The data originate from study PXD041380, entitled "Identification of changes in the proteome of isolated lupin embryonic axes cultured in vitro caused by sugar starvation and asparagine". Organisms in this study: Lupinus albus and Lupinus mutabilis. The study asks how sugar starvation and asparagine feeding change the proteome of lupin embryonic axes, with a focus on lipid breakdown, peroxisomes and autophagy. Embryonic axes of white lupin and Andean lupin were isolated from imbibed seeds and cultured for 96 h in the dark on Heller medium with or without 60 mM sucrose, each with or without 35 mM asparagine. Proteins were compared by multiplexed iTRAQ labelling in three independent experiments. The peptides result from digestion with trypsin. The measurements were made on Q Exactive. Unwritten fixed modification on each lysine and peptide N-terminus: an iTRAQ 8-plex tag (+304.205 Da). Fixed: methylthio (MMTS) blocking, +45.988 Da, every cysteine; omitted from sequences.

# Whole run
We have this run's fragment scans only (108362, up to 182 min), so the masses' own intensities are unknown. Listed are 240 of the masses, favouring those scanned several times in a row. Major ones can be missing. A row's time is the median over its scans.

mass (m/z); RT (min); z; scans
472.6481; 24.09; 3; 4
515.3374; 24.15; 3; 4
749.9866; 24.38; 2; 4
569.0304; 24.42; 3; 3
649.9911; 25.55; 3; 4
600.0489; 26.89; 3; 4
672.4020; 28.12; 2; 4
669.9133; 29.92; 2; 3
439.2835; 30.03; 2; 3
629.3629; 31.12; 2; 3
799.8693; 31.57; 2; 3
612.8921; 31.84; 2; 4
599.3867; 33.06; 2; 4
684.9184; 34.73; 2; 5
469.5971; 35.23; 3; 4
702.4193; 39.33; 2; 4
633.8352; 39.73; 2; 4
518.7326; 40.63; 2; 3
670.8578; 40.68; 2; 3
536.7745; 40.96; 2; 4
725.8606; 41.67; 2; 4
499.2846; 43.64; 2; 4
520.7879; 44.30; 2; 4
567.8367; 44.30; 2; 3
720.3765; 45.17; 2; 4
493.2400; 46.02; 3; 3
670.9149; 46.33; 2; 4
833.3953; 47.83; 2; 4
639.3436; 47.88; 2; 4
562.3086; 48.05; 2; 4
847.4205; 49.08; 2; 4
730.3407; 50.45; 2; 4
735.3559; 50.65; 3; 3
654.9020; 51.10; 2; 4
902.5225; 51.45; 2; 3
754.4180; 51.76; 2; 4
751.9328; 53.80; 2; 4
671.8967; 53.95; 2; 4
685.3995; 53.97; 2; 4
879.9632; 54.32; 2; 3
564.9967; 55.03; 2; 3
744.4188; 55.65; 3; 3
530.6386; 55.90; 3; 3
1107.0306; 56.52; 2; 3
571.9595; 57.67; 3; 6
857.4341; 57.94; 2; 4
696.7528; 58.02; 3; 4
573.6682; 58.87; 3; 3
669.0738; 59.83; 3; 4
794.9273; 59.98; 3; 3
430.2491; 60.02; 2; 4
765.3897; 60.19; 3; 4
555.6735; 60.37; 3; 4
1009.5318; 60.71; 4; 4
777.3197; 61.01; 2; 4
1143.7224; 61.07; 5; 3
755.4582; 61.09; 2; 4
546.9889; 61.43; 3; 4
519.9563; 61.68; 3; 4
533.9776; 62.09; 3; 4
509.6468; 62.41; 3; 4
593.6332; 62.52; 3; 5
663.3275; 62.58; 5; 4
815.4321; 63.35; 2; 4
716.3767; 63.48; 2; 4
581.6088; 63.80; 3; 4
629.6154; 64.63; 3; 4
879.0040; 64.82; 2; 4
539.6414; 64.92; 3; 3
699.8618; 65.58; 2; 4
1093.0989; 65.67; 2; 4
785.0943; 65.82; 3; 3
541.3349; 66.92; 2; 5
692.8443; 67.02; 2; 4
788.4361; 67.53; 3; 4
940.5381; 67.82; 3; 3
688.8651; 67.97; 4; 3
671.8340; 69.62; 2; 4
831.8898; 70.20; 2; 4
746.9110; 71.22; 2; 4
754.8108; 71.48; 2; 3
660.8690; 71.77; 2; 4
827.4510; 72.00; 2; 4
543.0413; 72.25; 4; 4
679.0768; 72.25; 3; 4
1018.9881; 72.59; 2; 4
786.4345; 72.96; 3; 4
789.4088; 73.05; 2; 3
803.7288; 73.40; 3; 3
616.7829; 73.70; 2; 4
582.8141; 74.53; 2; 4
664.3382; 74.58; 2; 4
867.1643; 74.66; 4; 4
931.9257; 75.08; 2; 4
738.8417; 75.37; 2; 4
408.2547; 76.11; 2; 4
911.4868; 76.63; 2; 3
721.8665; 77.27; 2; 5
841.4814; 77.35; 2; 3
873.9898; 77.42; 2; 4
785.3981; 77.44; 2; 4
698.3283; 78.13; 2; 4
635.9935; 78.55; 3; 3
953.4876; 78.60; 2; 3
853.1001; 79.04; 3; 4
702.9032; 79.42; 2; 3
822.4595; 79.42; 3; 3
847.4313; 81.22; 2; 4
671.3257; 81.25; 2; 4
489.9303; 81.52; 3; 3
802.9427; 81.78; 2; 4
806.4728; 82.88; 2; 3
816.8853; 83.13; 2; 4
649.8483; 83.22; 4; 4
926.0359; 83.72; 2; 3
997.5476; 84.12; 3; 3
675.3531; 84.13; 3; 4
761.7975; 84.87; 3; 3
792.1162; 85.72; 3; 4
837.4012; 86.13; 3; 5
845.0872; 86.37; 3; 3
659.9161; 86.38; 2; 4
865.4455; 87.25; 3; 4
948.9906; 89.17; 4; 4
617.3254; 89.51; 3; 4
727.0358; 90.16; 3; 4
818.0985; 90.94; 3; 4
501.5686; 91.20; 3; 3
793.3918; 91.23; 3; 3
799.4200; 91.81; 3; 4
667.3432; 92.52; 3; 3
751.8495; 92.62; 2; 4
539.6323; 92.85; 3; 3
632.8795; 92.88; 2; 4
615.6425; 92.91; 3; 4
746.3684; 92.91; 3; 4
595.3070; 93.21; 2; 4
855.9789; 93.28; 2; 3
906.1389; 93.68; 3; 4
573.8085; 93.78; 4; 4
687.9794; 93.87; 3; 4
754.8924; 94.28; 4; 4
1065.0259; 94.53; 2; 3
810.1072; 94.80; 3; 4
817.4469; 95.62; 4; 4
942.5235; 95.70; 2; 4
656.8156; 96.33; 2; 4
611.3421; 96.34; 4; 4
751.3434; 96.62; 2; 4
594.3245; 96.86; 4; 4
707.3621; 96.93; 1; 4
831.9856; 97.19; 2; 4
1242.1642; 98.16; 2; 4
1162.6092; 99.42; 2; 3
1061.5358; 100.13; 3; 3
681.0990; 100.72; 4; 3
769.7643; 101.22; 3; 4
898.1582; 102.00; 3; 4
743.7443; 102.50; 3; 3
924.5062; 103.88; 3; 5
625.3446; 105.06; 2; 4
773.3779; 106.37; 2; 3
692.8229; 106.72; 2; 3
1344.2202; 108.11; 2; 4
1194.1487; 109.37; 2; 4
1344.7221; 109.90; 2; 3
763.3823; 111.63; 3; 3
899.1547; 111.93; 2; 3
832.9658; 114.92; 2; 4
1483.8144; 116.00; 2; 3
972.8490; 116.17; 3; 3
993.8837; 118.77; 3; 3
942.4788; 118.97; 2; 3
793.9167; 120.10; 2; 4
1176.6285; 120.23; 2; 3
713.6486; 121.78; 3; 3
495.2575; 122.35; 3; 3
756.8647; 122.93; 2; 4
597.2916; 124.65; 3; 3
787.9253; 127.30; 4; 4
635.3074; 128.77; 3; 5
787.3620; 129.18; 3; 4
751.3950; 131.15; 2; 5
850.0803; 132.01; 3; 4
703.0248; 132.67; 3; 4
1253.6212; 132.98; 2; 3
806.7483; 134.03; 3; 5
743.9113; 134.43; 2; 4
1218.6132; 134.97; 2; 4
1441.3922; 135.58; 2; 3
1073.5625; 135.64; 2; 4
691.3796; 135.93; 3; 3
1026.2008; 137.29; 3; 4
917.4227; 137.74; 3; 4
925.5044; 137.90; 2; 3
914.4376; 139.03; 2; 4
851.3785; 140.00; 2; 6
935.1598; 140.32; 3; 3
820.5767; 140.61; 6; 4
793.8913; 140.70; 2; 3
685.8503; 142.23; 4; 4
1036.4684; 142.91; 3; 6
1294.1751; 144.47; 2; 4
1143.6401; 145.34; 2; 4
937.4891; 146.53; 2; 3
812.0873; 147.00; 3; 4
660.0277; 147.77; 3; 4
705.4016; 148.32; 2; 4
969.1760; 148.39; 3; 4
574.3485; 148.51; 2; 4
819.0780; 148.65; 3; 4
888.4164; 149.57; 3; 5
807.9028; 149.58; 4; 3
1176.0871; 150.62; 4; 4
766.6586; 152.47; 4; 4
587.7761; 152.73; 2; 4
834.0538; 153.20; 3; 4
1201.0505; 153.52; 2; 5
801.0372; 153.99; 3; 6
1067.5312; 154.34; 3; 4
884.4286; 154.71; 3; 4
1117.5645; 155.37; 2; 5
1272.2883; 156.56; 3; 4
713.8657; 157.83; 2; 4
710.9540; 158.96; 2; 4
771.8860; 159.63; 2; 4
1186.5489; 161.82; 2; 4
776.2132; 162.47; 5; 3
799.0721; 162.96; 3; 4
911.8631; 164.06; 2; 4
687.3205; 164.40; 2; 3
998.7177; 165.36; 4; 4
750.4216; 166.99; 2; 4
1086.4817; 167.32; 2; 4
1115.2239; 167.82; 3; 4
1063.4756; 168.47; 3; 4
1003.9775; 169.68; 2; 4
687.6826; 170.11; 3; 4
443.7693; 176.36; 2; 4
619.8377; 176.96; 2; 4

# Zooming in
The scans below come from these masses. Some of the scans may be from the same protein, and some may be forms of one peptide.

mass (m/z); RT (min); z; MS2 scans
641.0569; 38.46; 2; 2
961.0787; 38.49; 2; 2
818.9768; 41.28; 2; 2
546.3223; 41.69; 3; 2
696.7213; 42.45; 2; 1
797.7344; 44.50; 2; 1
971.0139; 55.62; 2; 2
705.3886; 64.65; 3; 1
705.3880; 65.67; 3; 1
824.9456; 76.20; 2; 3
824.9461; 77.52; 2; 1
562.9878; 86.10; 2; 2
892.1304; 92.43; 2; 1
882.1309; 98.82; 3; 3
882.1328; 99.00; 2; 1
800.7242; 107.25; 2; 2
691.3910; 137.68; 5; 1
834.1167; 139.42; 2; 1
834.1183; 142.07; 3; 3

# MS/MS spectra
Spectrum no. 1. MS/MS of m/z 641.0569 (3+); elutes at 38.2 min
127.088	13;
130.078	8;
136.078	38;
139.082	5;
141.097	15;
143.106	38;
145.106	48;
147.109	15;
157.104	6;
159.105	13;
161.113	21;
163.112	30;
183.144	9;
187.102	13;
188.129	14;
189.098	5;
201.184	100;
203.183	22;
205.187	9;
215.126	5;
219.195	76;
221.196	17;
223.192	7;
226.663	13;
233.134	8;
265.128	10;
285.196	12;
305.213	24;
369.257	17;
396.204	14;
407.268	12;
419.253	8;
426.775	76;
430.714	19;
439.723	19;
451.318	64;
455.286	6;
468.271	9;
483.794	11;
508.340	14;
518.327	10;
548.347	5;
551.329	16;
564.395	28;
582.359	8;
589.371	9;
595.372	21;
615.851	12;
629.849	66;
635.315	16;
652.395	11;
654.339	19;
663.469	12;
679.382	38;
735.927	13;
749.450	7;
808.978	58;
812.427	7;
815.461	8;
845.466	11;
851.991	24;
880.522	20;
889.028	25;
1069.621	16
Ion assignments:
451.318,y1
564.395,y2
663.469,y3
1069.621,y7
369.257,b1(2+)
426.775,b2(2+)
455.286,b3(2+)
483.794,b4(2+)
629.849,b6(2+)
679.382,b7(2+)
735.927,b8(2+)
136.078,Y immonium
305.213,tag ion
Candidate: KDGGYEVIK
Confidence in the match: 99%
Protein: a variant or close relative of Glutamine synthetase nodule isozyme (P52782, Lupinus luteus)

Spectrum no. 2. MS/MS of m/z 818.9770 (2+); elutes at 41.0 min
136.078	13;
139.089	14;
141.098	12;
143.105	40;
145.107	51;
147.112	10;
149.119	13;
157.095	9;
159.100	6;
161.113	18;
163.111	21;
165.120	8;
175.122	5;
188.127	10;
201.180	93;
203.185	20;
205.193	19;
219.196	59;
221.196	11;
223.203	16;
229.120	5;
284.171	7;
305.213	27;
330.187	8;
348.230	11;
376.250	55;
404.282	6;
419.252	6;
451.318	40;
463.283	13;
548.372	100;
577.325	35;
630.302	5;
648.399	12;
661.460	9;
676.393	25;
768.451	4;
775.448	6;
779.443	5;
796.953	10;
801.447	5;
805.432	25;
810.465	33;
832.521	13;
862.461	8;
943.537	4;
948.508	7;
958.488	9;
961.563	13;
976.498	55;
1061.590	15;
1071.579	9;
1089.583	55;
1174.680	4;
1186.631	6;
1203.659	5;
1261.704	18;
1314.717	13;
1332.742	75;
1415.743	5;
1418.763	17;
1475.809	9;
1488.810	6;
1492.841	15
Ion assignments:
451.318,y1
548.372,y2
661.460,y3
832.521,y5
961.563,y6
1174.680,y8
1261.704,y9
376.250,b1
463.283,b2
577.325,b3
676.393,b4
805.432,b5
862.461,b6
976.498,b7
1089.583,b8
1186.631,b9
958.488,b7-18
1071.579,b8-18
648.399,a4
948.508,a7
1061.590,a8
810.465,prec-17(2+)
229.120,int. VE
305.213,tag ion
Candidate: ASNVEGNLPK
Confidence in the match: 99%
Protein: Peroxidase (Lalb_Chr14g0363471, A0A6A4PF11, Lupinus albus)

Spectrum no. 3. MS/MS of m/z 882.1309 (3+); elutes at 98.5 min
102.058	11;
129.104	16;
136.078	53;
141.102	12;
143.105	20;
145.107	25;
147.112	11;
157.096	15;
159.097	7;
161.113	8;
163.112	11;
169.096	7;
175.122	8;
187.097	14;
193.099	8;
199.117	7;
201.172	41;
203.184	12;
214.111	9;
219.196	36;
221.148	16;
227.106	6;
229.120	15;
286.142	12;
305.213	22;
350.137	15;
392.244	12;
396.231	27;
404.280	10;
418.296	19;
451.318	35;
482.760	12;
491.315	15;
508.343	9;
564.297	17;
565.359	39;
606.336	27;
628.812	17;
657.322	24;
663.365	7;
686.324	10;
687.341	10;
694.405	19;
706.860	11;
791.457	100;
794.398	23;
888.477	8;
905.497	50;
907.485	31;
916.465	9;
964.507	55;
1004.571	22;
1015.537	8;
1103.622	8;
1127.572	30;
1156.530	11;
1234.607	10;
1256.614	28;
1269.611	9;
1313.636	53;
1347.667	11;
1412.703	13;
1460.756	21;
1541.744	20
Ion assignments:
451.318,y1
508.343,y2
565.359,y3
694.405,y4
791.457,y5
396.231,y5(2+)
905.497,y6
1004.571,y7
392.244,b1
491.315,b2
606.336,b3
663.365,b4
794.398,b5
907.485,b6
964.507,b7
1127.572,b8
1256.614,b9
1313.636,b10
1412.703,b11
1541.744,b12
888.477,y6-17
129.104,int. GV-28
157.096,int. GV
229.120,int. VE
286.142,int. EGV
350.137,int. GYE
305.213,tag ion
Candidate: SVN[Deamidated]GMLGYEGVEVVNPEGGK
Confidence in the match: 99%
Protein: Putative oxysterol-binding protein (Lalb_Chr01g0003621, A0A6A4R396, Lupinus albus)

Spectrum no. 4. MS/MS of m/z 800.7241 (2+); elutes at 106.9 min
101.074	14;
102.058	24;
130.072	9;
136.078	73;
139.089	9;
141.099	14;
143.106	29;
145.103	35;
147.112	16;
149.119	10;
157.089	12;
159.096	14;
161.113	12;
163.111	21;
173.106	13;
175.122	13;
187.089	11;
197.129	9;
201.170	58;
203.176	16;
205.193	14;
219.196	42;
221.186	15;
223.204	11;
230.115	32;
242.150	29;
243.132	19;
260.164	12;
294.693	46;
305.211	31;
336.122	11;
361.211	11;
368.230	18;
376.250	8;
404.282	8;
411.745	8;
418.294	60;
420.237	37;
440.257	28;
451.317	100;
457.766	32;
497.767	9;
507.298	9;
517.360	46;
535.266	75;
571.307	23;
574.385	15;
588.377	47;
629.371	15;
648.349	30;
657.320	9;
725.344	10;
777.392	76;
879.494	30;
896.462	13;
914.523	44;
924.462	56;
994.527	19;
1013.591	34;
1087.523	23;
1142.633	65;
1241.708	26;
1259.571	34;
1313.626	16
Ion assignments: -
Candidate: no confident match

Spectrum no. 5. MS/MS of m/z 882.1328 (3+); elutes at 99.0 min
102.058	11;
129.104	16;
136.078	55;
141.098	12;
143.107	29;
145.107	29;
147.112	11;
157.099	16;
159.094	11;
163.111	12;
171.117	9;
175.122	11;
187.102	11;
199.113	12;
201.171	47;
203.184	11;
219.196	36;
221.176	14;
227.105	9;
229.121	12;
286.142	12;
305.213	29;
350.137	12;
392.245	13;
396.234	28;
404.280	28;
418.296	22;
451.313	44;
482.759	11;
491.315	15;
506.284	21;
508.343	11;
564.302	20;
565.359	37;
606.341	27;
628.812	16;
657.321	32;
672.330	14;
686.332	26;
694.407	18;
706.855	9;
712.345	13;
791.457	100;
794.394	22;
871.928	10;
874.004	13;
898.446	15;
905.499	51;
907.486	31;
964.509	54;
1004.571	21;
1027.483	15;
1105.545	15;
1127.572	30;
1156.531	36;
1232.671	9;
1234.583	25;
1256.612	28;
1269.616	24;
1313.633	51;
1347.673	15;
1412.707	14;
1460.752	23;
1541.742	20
Same precursor as scan 3. Shared peaks include that scan's y1, y2, y3, y4, y5, y5(2+), y6 and y7.
Ion assignments:
451.313,y1
508.343,y2
565.359,y3
694.407,y4
791.457,y5
396.234,y5(2+)
905.499,y6
1004.571,y7
1232.671,y9
392.245,b1
491.315,b2
606.341,b3
794.394,b5
907.486,b6
964.509,b7
1127.572,b8
1256.612,b9
1313.633,b10
1412.707,b11
1541.742,b12
157.099,int. GV
229.121,int. VE
286.142,int. EGV
350.137,int. GYE
136.078,Y immonium
305.213,tag ion
Candidate: SVN[Deamidated]GMLGYEGVEVVNPEGGK
Confidence in the match: 99%
Protein: Putative oxysterol-binding protein (Lalb_Chr01g0003621, A0A6A4R396, Lupinus albus)

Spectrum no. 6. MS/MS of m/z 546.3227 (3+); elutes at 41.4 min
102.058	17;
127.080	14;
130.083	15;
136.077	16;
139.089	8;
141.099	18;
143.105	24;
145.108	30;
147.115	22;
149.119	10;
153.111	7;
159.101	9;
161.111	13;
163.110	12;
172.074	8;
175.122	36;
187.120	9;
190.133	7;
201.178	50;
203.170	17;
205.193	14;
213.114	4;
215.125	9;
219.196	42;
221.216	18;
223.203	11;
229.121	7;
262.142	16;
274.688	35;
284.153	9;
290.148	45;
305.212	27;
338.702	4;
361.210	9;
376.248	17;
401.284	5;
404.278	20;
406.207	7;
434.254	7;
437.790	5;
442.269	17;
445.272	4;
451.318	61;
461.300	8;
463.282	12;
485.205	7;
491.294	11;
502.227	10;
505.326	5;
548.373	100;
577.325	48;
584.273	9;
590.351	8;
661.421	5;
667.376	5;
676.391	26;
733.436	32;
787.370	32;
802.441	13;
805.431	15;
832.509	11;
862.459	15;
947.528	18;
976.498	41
The same neutral mass as scan 2, in a different charge state and at about the same time. Recurring here: scan 2's b3, b4, b5, b6, b7, y1, y2 and y5.
Ion assignments:
451.318,y1
548.373,y2
274.688,y2(2+)
832.509,y5
376.248,b1
463.282,b2
577.325,b3
676.391,b4
805.431,b5
862.459,b6
976.498,b7
445.272,b2-18
305.212,tag ion
Candidate: ASNVEGNLPK
Confidence in the match: 99%
Protein: Peroxidase (Lalb_Chr14g0363471, A0A6A4PF11, Lupinus albus)

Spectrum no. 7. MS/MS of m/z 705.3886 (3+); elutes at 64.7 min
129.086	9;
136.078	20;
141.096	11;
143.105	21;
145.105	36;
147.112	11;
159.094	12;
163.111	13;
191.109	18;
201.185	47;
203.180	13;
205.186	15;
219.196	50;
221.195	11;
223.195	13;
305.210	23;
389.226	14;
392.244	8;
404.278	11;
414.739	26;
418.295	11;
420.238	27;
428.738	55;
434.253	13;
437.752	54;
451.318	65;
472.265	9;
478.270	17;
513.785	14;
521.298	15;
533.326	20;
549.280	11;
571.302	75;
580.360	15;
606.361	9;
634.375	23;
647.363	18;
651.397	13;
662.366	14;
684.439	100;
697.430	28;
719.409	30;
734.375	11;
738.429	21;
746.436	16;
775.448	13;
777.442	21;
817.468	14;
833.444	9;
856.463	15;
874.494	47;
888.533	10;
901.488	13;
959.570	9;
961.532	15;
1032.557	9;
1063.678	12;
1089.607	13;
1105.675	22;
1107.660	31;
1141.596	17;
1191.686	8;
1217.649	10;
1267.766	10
Ion assignments:
451.318,y1
777.442,y4
389.226,y4(2+)
874.494,y5
437.752,y5(2+)
434.253,b1
533.326,b2
719.409,b3
856.463,b4
428.738,b4(2+)
478.270,b5(2+)
513.785,b6(2+)
1141.596,b7
571.302,b7(2+)
159.094,W immonium
Candidate: EVWHVADVPPNDK
Confidence in the match: 99%
Protein: Putative oxysterol-binding protein (Lalb_Chr01g0003621, A0A6A4R396, Lupinus albus)

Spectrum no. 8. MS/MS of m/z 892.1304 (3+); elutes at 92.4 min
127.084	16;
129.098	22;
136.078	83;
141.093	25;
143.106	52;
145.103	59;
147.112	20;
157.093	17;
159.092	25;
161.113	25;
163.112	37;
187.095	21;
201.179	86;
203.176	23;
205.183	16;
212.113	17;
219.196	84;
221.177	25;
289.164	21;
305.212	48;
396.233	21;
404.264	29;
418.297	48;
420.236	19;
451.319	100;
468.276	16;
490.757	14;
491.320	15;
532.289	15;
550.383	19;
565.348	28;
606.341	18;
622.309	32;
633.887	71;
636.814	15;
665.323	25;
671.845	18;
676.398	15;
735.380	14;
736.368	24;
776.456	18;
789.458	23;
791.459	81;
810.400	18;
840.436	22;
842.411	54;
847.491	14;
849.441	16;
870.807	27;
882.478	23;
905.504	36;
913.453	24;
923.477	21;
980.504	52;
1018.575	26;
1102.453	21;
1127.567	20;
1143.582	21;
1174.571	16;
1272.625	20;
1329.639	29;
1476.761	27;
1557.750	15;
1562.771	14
Ion assignments:
451.319,y1
791.459,y5
396.233,y5(2+)
905.504,y6
1018.575,y7
491.320,b2
606.341,b3
810.400,b5
923.477,b6
980.504,b7
1143.582,b8
1272.625,b9
1329.639,b10
1557.750,b12
676.398,y4-18
870.807,prec-64(3+)
136.078,Y immonium
305.212,tag ion
Candidate: SVN[Deamidated]GM[Oxidation]LGYEGVEVINPEGGK
Confidence in the match: 98%
Protein: a variant or close relative of Putative oxysterol-binding protein (Lalb_Chr01g0003621, A0A6A4R396, Lupinus albus)

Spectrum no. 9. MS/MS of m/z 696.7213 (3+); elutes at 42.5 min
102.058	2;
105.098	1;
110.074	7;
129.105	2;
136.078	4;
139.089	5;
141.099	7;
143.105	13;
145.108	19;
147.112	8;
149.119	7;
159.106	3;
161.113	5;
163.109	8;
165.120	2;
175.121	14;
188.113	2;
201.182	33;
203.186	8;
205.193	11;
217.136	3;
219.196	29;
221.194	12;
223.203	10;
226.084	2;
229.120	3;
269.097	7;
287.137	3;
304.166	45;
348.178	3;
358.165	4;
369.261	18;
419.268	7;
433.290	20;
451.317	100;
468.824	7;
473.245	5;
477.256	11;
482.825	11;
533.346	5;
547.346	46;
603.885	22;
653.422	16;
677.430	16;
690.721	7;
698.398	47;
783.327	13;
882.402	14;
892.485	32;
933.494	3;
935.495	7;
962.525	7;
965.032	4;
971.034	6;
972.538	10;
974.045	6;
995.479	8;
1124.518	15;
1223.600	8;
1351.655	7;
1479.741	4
Ion assignments: -
Candidate: no reliable match

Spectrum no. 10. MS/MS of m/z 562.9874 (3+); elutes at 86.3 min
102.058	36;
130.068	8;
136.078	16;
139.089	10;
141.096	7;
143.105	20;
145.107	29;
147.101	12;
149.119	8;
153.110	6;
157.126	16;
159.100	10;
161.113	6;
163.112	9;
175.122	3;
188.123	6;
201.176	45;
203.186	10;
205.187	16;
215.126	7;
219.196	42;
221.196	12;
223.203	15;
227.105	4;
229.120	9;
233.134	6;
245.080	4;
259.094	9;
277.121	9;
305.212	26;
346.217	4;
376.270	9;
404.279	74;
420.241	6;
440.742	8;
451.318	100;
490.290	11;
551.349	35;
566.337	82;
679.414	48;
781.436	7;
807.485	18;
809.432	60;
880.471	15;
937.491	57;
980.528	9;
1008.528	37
Ion assignments:
451.318,y1
566.337,y2
807.485,y5
404.279,b1
551.349,b2
809.432,b4
880.471,b5
937.491,b6
1008.528,b7
781.436,a4
980.528,a7
259.094,int. EE
305.212,tag ion
Candidate: VFEEAGALDK
Confidence in the match: 99%
Protein: Dihydroorotase, mitochondrial (Lalb_Chr03g0027211, A0A6A5PJL9, Lupinus albus)

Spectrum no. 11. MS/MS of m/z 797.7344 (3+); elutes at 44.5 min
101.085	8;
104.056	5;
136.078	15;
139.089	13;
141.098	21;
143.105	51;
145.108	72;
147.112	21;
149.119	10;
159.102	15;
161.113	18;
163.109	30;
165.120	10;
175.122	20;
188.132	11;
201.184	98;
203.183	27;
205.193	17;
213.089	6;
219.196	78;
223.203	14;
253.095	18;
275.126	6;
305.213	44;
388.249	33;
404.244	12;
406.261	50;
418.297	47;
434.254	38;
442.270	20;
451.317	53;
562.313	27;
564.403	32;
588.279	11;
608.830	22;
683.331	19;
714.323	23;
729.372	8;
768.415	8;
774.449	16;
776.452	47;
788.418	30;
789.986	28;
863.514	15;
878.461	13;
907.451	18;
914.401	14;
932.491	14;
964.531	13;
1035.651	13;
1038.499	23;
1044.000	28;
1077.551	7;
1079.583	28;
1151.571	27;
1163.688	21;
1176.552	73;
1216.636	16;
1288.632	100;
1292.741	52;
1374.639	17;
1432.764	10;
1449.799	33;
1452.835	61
Ion assignments:
451.317,y1
564.403,y2
863.514,y5
1079.583,y7
1216.636,y8
608.830,y8(2+)
406.261,b1
907.451,b6
1038.499,b7
588.279,b8(2+)
714.323,b10(2+)
914.401,b14(2+)
305.213,tag ion
Candidate: TPDMSAMHHDTSPDLK
Confidence in the match: 99%
Protein: Phosphotransferase (Lalb_Chr09g0331571, A0A6A4Q1K2, Lupinus albus)

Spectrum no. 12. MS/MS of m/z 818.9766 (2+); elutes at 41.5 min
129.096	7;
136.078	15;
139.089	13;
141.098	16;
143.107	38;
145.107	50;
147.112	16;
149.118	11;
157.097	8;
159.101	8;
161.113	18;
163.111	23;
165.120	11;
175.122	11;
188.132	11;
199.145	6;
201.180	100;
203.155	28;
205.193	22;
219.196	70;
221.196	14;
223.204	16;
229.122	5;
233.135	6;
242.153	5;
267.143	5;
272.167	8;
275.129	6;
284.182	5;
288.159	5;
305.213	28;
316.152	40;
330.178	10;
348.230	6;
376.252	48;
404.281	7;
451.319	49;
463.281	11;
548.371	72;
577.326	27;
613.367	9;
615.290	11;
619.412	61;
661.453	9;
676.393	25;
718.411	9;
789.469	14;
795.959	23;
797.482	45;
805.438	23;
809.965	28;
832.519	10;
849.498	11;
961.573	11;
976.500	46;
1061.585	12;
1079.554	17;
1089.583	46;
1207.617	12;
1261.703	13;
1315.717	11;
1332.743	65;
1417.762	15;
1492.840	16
Same precursor as scan 2. Shared peaks include that scan's b5, b7, b8, y1, y2, y3, y5 and y9.
Ion assignments:
451.319,y1
548.371,y2
661.453,y3
832.519,y5
1261.703,y9
376.252,b1
463.281,b2
577.326,b3
676.393,b4
805.438,b5
976.500,b7
1089.583,b8
1061.585,a8
809.965,prec-18(2+)
305.213,tag ion
Candidate: ASNVEGNLPK
Confidence in the match: 99%
Protein: Peroxidase (Lalb_Chr14g0363471, A0A6A4PF11, Lupinus albus)

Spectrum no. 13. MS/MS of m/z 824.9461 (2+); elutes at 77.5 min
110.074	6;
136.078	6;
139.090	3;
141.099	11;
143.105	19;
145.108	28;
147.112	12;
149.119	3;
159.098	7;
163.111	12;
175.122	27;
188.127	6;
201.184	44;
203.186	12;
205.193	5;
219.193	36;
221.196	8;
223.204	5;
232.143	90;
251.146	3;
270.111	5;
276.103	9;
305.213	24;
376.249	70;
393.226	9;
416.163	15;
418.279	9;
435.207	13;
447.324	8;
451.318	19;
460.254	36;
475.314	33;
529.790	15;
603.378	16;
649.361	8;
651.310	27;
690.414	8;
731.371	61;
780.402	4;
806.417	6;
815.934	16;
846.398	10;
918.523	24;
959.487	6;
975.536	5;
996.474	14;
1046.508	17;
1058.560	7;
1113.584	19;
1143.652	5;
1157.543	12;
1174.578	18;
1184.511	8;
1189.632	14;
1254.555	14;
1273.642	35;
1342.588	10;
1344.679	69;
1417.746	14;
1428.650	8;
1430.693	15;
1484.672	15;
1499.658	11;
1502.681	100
Ion assignments:
175.122,y1
232.143,y2
460.254,y4
731.371,y7
846.398,y8
959.487,y9
1046.508,y10
1174.578,y11
1273.642,y12
376.249,b1
475.314,b2
603.378,b3
690.414,b4
918.523,b6
975.536,b7
1189.632,b9
1417.746,b11
1157.543,y11-17
447.324,a2
815.934,prec-18(2+)
305.213,tag ion
Candidate: AVQSLDGVDLN[Deamidated]GR
Confidence in the match: 99%
Protein: Putative RNA recognition motif domain-containing protein (Lalb_Chr06g0171541, A0A6A5N290, Lupinus albus)

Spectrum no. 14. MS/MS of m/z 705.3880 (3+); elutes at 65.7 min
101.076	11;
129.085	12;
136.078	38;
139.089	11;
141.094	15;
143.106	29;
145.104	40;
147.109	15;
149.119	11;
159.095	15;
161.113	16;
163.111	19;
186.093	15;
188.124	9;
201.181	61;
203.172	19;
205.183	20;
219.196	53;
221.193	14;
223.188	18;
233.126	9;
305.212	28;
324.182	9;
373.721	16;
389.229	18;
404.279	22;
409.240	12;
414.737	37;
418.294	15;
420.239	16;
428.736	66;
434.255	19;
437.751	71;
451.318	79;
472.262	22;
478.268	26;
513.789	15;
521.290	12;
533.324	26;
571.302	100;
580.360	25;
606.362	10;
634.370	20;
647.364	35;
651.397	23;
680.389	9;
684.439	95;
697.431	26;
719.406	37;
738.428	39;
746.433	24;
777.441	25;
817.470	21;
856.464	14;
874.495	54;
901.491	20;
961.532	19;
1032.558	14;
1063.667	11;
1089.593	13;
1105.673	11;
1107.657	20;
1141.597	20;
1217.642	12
The same precursor as scan 7. The peaks in common include that scan's b6(2+), b7, b7(2+), y1, y4, y4(2+), y5 and y5(2+).
Ion assignments:
451.318,y1
680.389,y3
777.441,y4
389.229,y4(2+)
874.495,y5
437.751,y5(2+)
434.255,b1
533.324,b2
719.406,b3
856.464,b4
428.736,b4(2+)
478.268,b5(2+)
513.789,b6(2+)
1141.597,b7
571.302,b7(2+)
305.212,tag ion
Candidate: EVWHVADVPPNDK
Confidence in the match: 99%
Protein: Putative oxysterol-binding protein (Lalb_Chr01g0003621, A0A6A4R396, Lupinus albus)

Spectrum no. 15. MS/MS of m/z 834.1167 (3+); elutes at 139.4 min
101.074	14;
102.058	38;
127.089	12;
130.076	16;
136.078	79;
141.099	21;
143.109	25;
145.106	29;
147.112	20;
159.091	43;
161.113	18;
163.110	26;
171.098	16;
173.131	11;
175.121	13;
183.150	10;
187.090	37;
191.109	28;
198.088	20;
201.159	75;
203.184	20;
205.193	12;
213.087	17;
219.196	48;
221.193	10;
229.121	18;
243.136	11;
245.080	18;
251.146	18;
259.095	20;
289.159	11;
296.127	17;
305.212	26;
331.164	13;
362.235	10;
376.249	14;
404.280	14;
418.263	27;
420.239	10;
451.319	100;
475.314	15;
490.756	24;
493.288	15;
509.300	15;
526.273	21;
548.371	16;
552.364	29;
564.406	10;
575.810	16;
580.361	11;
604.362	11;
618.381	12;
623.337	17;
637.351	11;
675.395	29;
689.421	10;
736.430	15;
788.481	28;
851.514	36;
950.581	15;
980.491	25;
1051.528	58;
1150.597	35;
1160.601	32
Ion assignments:
451.319,y1
552.364,y2
851.514,y5
950.581,y6
362.235,b1
509.300,b2
623.337,b3
736.430,b4
980.491,b6
1051.528,b7
1150.597,b8
305.212,tag ion
Candidate: GFNIEDAVGEDVVGELTK
Confidence in the match: 99%
Protein: Phosphotransferase (Lalb_Chr09g0331571, A0A6A4Q1K2, Lupinus albus)

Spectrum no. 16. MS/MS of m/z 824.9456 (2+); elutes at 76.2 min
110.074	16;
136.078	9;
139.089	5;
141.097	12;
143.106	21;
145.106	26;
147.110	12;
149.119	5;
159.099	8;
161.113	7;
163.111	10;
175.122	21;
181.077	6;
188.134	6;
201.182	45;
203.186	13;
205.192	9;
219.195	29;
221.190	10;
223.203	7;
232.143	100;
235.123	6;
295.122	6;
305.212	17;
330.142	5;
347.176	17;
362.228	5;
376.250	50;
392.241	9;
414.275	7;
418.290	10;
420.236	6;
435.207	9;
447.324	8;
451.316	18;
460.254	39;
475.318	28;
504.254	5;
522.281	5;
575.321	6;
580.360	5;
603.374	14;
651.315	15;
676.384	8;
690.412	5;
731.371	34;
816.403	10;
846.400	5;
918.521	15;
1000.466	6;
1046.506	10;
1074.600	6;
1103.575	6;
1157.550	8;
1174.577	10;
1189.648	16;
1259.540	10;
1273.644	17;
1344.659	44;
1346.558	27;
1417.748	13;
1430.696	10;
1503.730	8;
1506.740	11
Same precursor as scan 13. The peaks in common include that scan's y1, y2, y4, y7, y8, y10, y11 and y12.
Ion assignments:
175.122,y1
232.143,y2
460.254,y4
731.371,y7
846.400,y8
1046.506,y10
1174.577,y11
1273.644,y12
376.250,b1
475.318,b2
603.374,b3
690.412,b4
918.521,b6
1074.600,b8
1189.648,b9
1417.748,b11
330.142,y3-17
1157.550,y11-17
447.324,a2
305.212,tag ion
Candidate: AVQSLDGVDLN[Deamidated]GR
Confidence in the match: 99%
Protein: Putative RNA recognition motif domain-containing protein (Lalb_Chr06g0171541, A0A6A5N290, Lupinus albus)

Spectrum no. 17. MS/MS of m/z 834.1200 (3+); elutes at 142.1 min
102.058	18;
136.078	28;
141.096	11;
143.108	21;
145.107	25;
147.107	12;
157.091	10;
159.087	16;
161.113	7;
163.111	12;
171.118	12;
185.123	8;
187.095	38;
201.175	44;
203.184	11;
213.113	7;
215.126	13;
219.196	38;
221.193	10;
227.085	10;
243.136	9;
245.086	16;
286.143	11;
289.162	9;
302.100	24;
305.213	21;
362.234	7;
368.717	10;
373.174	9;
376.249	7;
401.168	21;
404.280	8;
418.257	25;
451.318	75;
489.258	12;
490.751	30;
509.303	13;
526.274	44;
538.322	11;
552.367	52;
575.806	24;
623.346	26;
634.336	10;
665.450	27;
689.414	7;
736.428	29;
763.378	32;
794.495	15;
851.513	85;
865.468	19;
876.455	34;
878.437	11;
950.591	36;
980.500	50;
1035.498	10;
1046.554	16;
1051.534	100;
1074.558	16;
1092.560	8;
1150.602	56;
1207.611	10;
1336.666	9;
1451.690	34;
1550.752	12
The same precursor as scan 15, but 3 min later. The peaks in common include scan 15's b4, b6, b7, b8, y1, y2, y5 and y6.
Ion assignments:
451.318,y1
552.367,y2
665.450,y3
794.495,y4
851.513,y5
950.591,y6
362.234,b1
509.303,b2
623.346,b3
736.428,b4
865.468,b5
980.500,b6
1051.534,b7
1150.602,b8
1207.611,b9
1336.666,b10
1451.690,b11
1550.752,b12
243.136,int. IE
302.100,int. GED
401.168,int. VGED
305.213,tag ion
Candidate: GFNIEDAVGEDVVGELTK
Confidence in the match: 99%
Protein: Phosphotransferase (Lalb_Chr09g0331571, A0A6A4Q1K2, Lupinus albus)

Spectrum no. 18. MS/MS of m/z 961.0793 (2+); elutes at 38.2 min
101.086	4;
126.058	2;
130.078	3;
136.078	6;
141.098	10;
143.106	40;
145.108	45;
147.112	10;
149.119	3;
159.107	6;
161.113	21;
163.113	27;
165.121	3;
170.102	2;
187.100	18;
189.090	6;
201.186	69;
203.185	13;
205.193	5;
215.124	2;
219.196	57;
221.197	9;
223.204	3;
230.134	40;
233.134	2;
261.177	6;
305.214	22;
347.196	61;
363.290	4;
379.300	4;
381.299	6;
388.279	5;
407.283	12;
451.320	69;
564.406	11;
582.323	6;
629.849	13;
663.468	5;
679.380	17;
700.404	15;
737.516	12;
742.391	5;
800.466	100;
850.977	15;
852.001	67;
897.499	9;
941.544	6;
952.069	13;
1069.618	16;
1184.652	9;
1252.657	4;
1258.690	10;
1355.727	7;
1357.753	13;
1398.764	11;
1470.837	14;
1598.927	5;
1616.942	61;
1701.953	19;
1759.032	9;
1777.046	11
The same neutral mass as scan 1, in a different charge state and at about the same time. The peaks in common include that scan's b6(2+), b7(2+), y1, y2, y3 and y7.
Ion assignments:
451.320,y1
564.406,y2
663.468,y3
1069.618,y7
1184.652,y8
737.516,b1
1258.690,b6
629.849,b6(2+)
1357.753,b7
679.380,b7(2+)
1470.837,b8
952.069,prec-18(2+)
136.078,Y immonium
305.214,tag ion
Candidate: KDGGYEVIK
Confidence in the match: 98%
Protein: a variant or close relative of Glutamine synthetase nodule isozyme (P52782, Lupinus luteus)

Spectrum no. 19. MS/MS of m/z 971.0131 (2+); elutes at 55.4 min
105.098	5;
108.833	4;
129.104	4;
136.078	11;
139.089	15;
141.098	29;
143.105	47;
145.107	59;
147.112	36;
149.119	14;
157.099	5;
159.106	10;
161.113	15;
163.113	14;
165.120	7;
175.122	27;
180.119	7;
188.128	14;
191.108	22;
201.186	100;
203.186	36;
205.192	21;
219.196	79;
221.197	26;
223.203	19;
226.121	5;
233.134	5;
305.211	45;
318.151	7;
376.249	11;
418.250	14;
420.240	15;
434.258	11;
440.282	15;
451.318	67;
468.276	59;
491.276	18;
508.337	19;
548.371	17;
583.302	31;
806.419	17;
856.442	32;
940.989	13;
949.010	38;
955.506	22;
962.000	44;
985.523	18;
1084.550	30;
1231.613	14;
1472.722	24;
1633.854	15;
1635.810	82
Ion assignments:
451.318,y1
985.523,y6
468.276,b1
856.442,b5
955.506,b6
1084.550,b7
1231.613,b8
440.282,a1
962.000,prec-17(2+)
136.078,Y immonium
305.211,tag ion
Candidate: YTGTEVEFNGSK selected as M+1
Confidence in the match: 98%
Protein: 20 kDa chaperonin, chloroplastic (Lalb_Chr13g0299321, A0A6A5NIV6, Lupinus albus)

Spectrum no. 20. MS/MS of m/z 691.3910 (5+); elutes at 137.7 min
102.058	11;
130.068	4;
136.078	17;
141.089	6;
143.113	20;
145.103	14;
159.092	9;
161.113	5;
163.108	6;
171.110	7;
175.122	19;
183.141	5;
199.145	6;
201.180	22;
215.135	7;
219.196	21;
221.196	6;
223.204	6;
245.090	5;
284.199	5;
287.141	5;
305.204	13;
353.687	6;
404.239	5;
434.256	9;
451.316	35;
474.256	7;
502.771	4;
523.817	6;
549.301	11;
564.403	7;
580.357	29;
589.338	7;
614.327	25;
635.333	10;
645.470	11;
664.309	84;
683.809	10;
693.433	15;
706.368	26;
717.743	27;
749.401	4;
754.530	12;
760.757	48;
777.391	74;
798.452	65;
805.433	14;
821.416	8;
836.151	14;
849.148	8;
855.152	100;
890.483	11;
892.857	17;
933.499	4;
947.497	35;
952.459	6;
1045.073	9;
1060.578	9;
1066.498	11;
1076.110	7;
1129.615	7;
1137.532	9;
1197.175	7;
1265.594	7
Ion assignments:
175.122,y1
614.327,y5
523.817,y6(2+)
580.357,y7(2+)
1076.110,y13(2+)
717.743,y13(3+)
760.757,y14(3+)
1197.175,y15(2+)
798.452,y15(3+)
836.151,y16(3+)
855.152,y17(3+)
892.857,y18(3+)
664.309,b3
777.391,b4
890.483,b5
947.497,b6
1060.578,b7
749.401,a4
Candidate: DEDIIGILETDEVKDLKPLNDR
Confidence in the match: 99%
Protein: 20 kDa chaperonin, chloroplastic (Lalb_Chr13g0299321, A0A6A5NIV6, Lupinus albus)
Likely also present: SENAVQANMELEFQR/3 at m/z 690.68, with b3 635.333, b4 706.368, b5 805.433, y6 821.416, y7 952.459, y8 1066.498, y9 1137.532, y10 1265.594

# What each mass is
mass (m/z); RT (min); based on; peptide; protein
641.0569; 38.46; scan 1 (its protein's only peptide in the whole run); KDGGYEVIK; a variant or close relative of Glutamine synthetase nodule isozyme (P52782) (rests on one peptide)
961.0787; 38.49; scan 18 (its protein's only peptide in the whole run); KDGGYEVIK; a variant or close relative of Glutamine synthetase nodule isozyme (P52782) (rests on one peptide)
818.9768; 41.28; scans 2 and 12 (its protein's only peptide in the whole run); ASNVEGNLPK; Peroxidase (A0A6A4PF11) (rests on one peptide)
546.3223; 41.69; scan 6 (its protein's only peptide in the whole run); ASNVEGNLPK; Peroxidase (A0A6A4PF11) (rests on one peptide)
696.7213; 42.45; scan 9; no label; -
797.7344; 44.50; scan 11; TPDMSAMHHDTSPDLK; Phosphotransferase (A0A6A4Q1K2)
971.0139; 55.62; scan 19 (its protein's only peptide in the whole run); YTGTEVEFNGSK selected as M+1; 20 kDa chaperonin, chloroplastic (A0A6A5NIV6) (rests on one peptide)
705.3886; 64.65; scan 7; EVWHVADVPPNDK; Putative oxysterol-binding protein (A0A6A4R396)
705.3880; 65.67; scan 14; EVWHVADVPPNDK; Putative oxysterol-binding protein (A0A6A4R396)
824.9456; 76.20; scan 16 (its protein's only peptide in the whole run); AVQSLDGVDLN[Deamidated]GR; Putative RNA recognition motif domain-containing protein (A0A6A5N290) (rests on one peptide)
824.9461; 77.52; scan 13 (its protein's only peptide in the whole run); AVQSLDGVDLN[Deamidated]GR; Putative RNA recognition motif domain-containing protein (A0A6A5N290) (rests on one peptide)
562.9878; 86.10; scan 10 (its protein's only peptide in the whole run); VFEEAGALDK; Dihydroorotase, mitochondrial (A0A6A5PJL9) (rests on one peptide)
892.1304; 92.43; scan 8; SVN[Deamidated]GM[Oxidation]LGYEGVEVINPEGGK; a variant or close relative of Putative oxysterol-binding protein (A0A6A4R396)
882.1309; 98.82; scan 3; SVN[Deamidated]GMLGYEGVEVVNPEGGK; Putative oxysterol-binding protein (A0A6A4R396)
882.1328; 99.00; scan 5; SVN[Deamidated]GMLGYEGVEVVNPEGGK; Putative oxysterol-binding protein (A0A6A4R396)
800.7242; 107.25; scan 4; no label; -
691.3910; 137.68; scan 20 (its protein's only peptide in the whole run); DEDIIGILETDEVKDLKPLNDR; 20 kDa chaperonin, chloroplastic (A0A6A5NIV6) (rests on one peptide)
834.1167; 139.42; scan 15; GFNIEDAVGEDVVGELTK; Phosphotransferase (A0A6A4Q1K2)
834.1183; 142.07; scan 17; GFNIEDAVGEDVVGELTK; Phosphotransferase (A0A6A4Q1K2)

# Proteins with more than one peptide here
- Scans 3, 5, 7, 8 and 14: 3 peptides of Putative oxysterol-binding protein (Lalb_Chr01g0003621, A0A6A4R396, Lupinus albus) or of its close relatives.
- Scans 11, 15 and 17: 2 peptides of Phosphotransferase (Lalb_Chr09g0331571, A0A6A4Q1K2, Lupinus albus). These scans cover residues 196-213 and 357-372 of its 497 residues.
- Scans 19 and 20: 2 peptides of 20 kDa chaperonin, chloroplastic (Lalb_Chr13g0299321, A0A6A5NIV6, Lupinus albus). These scans cover residues 129-140 and 146-167 of its 254 residues.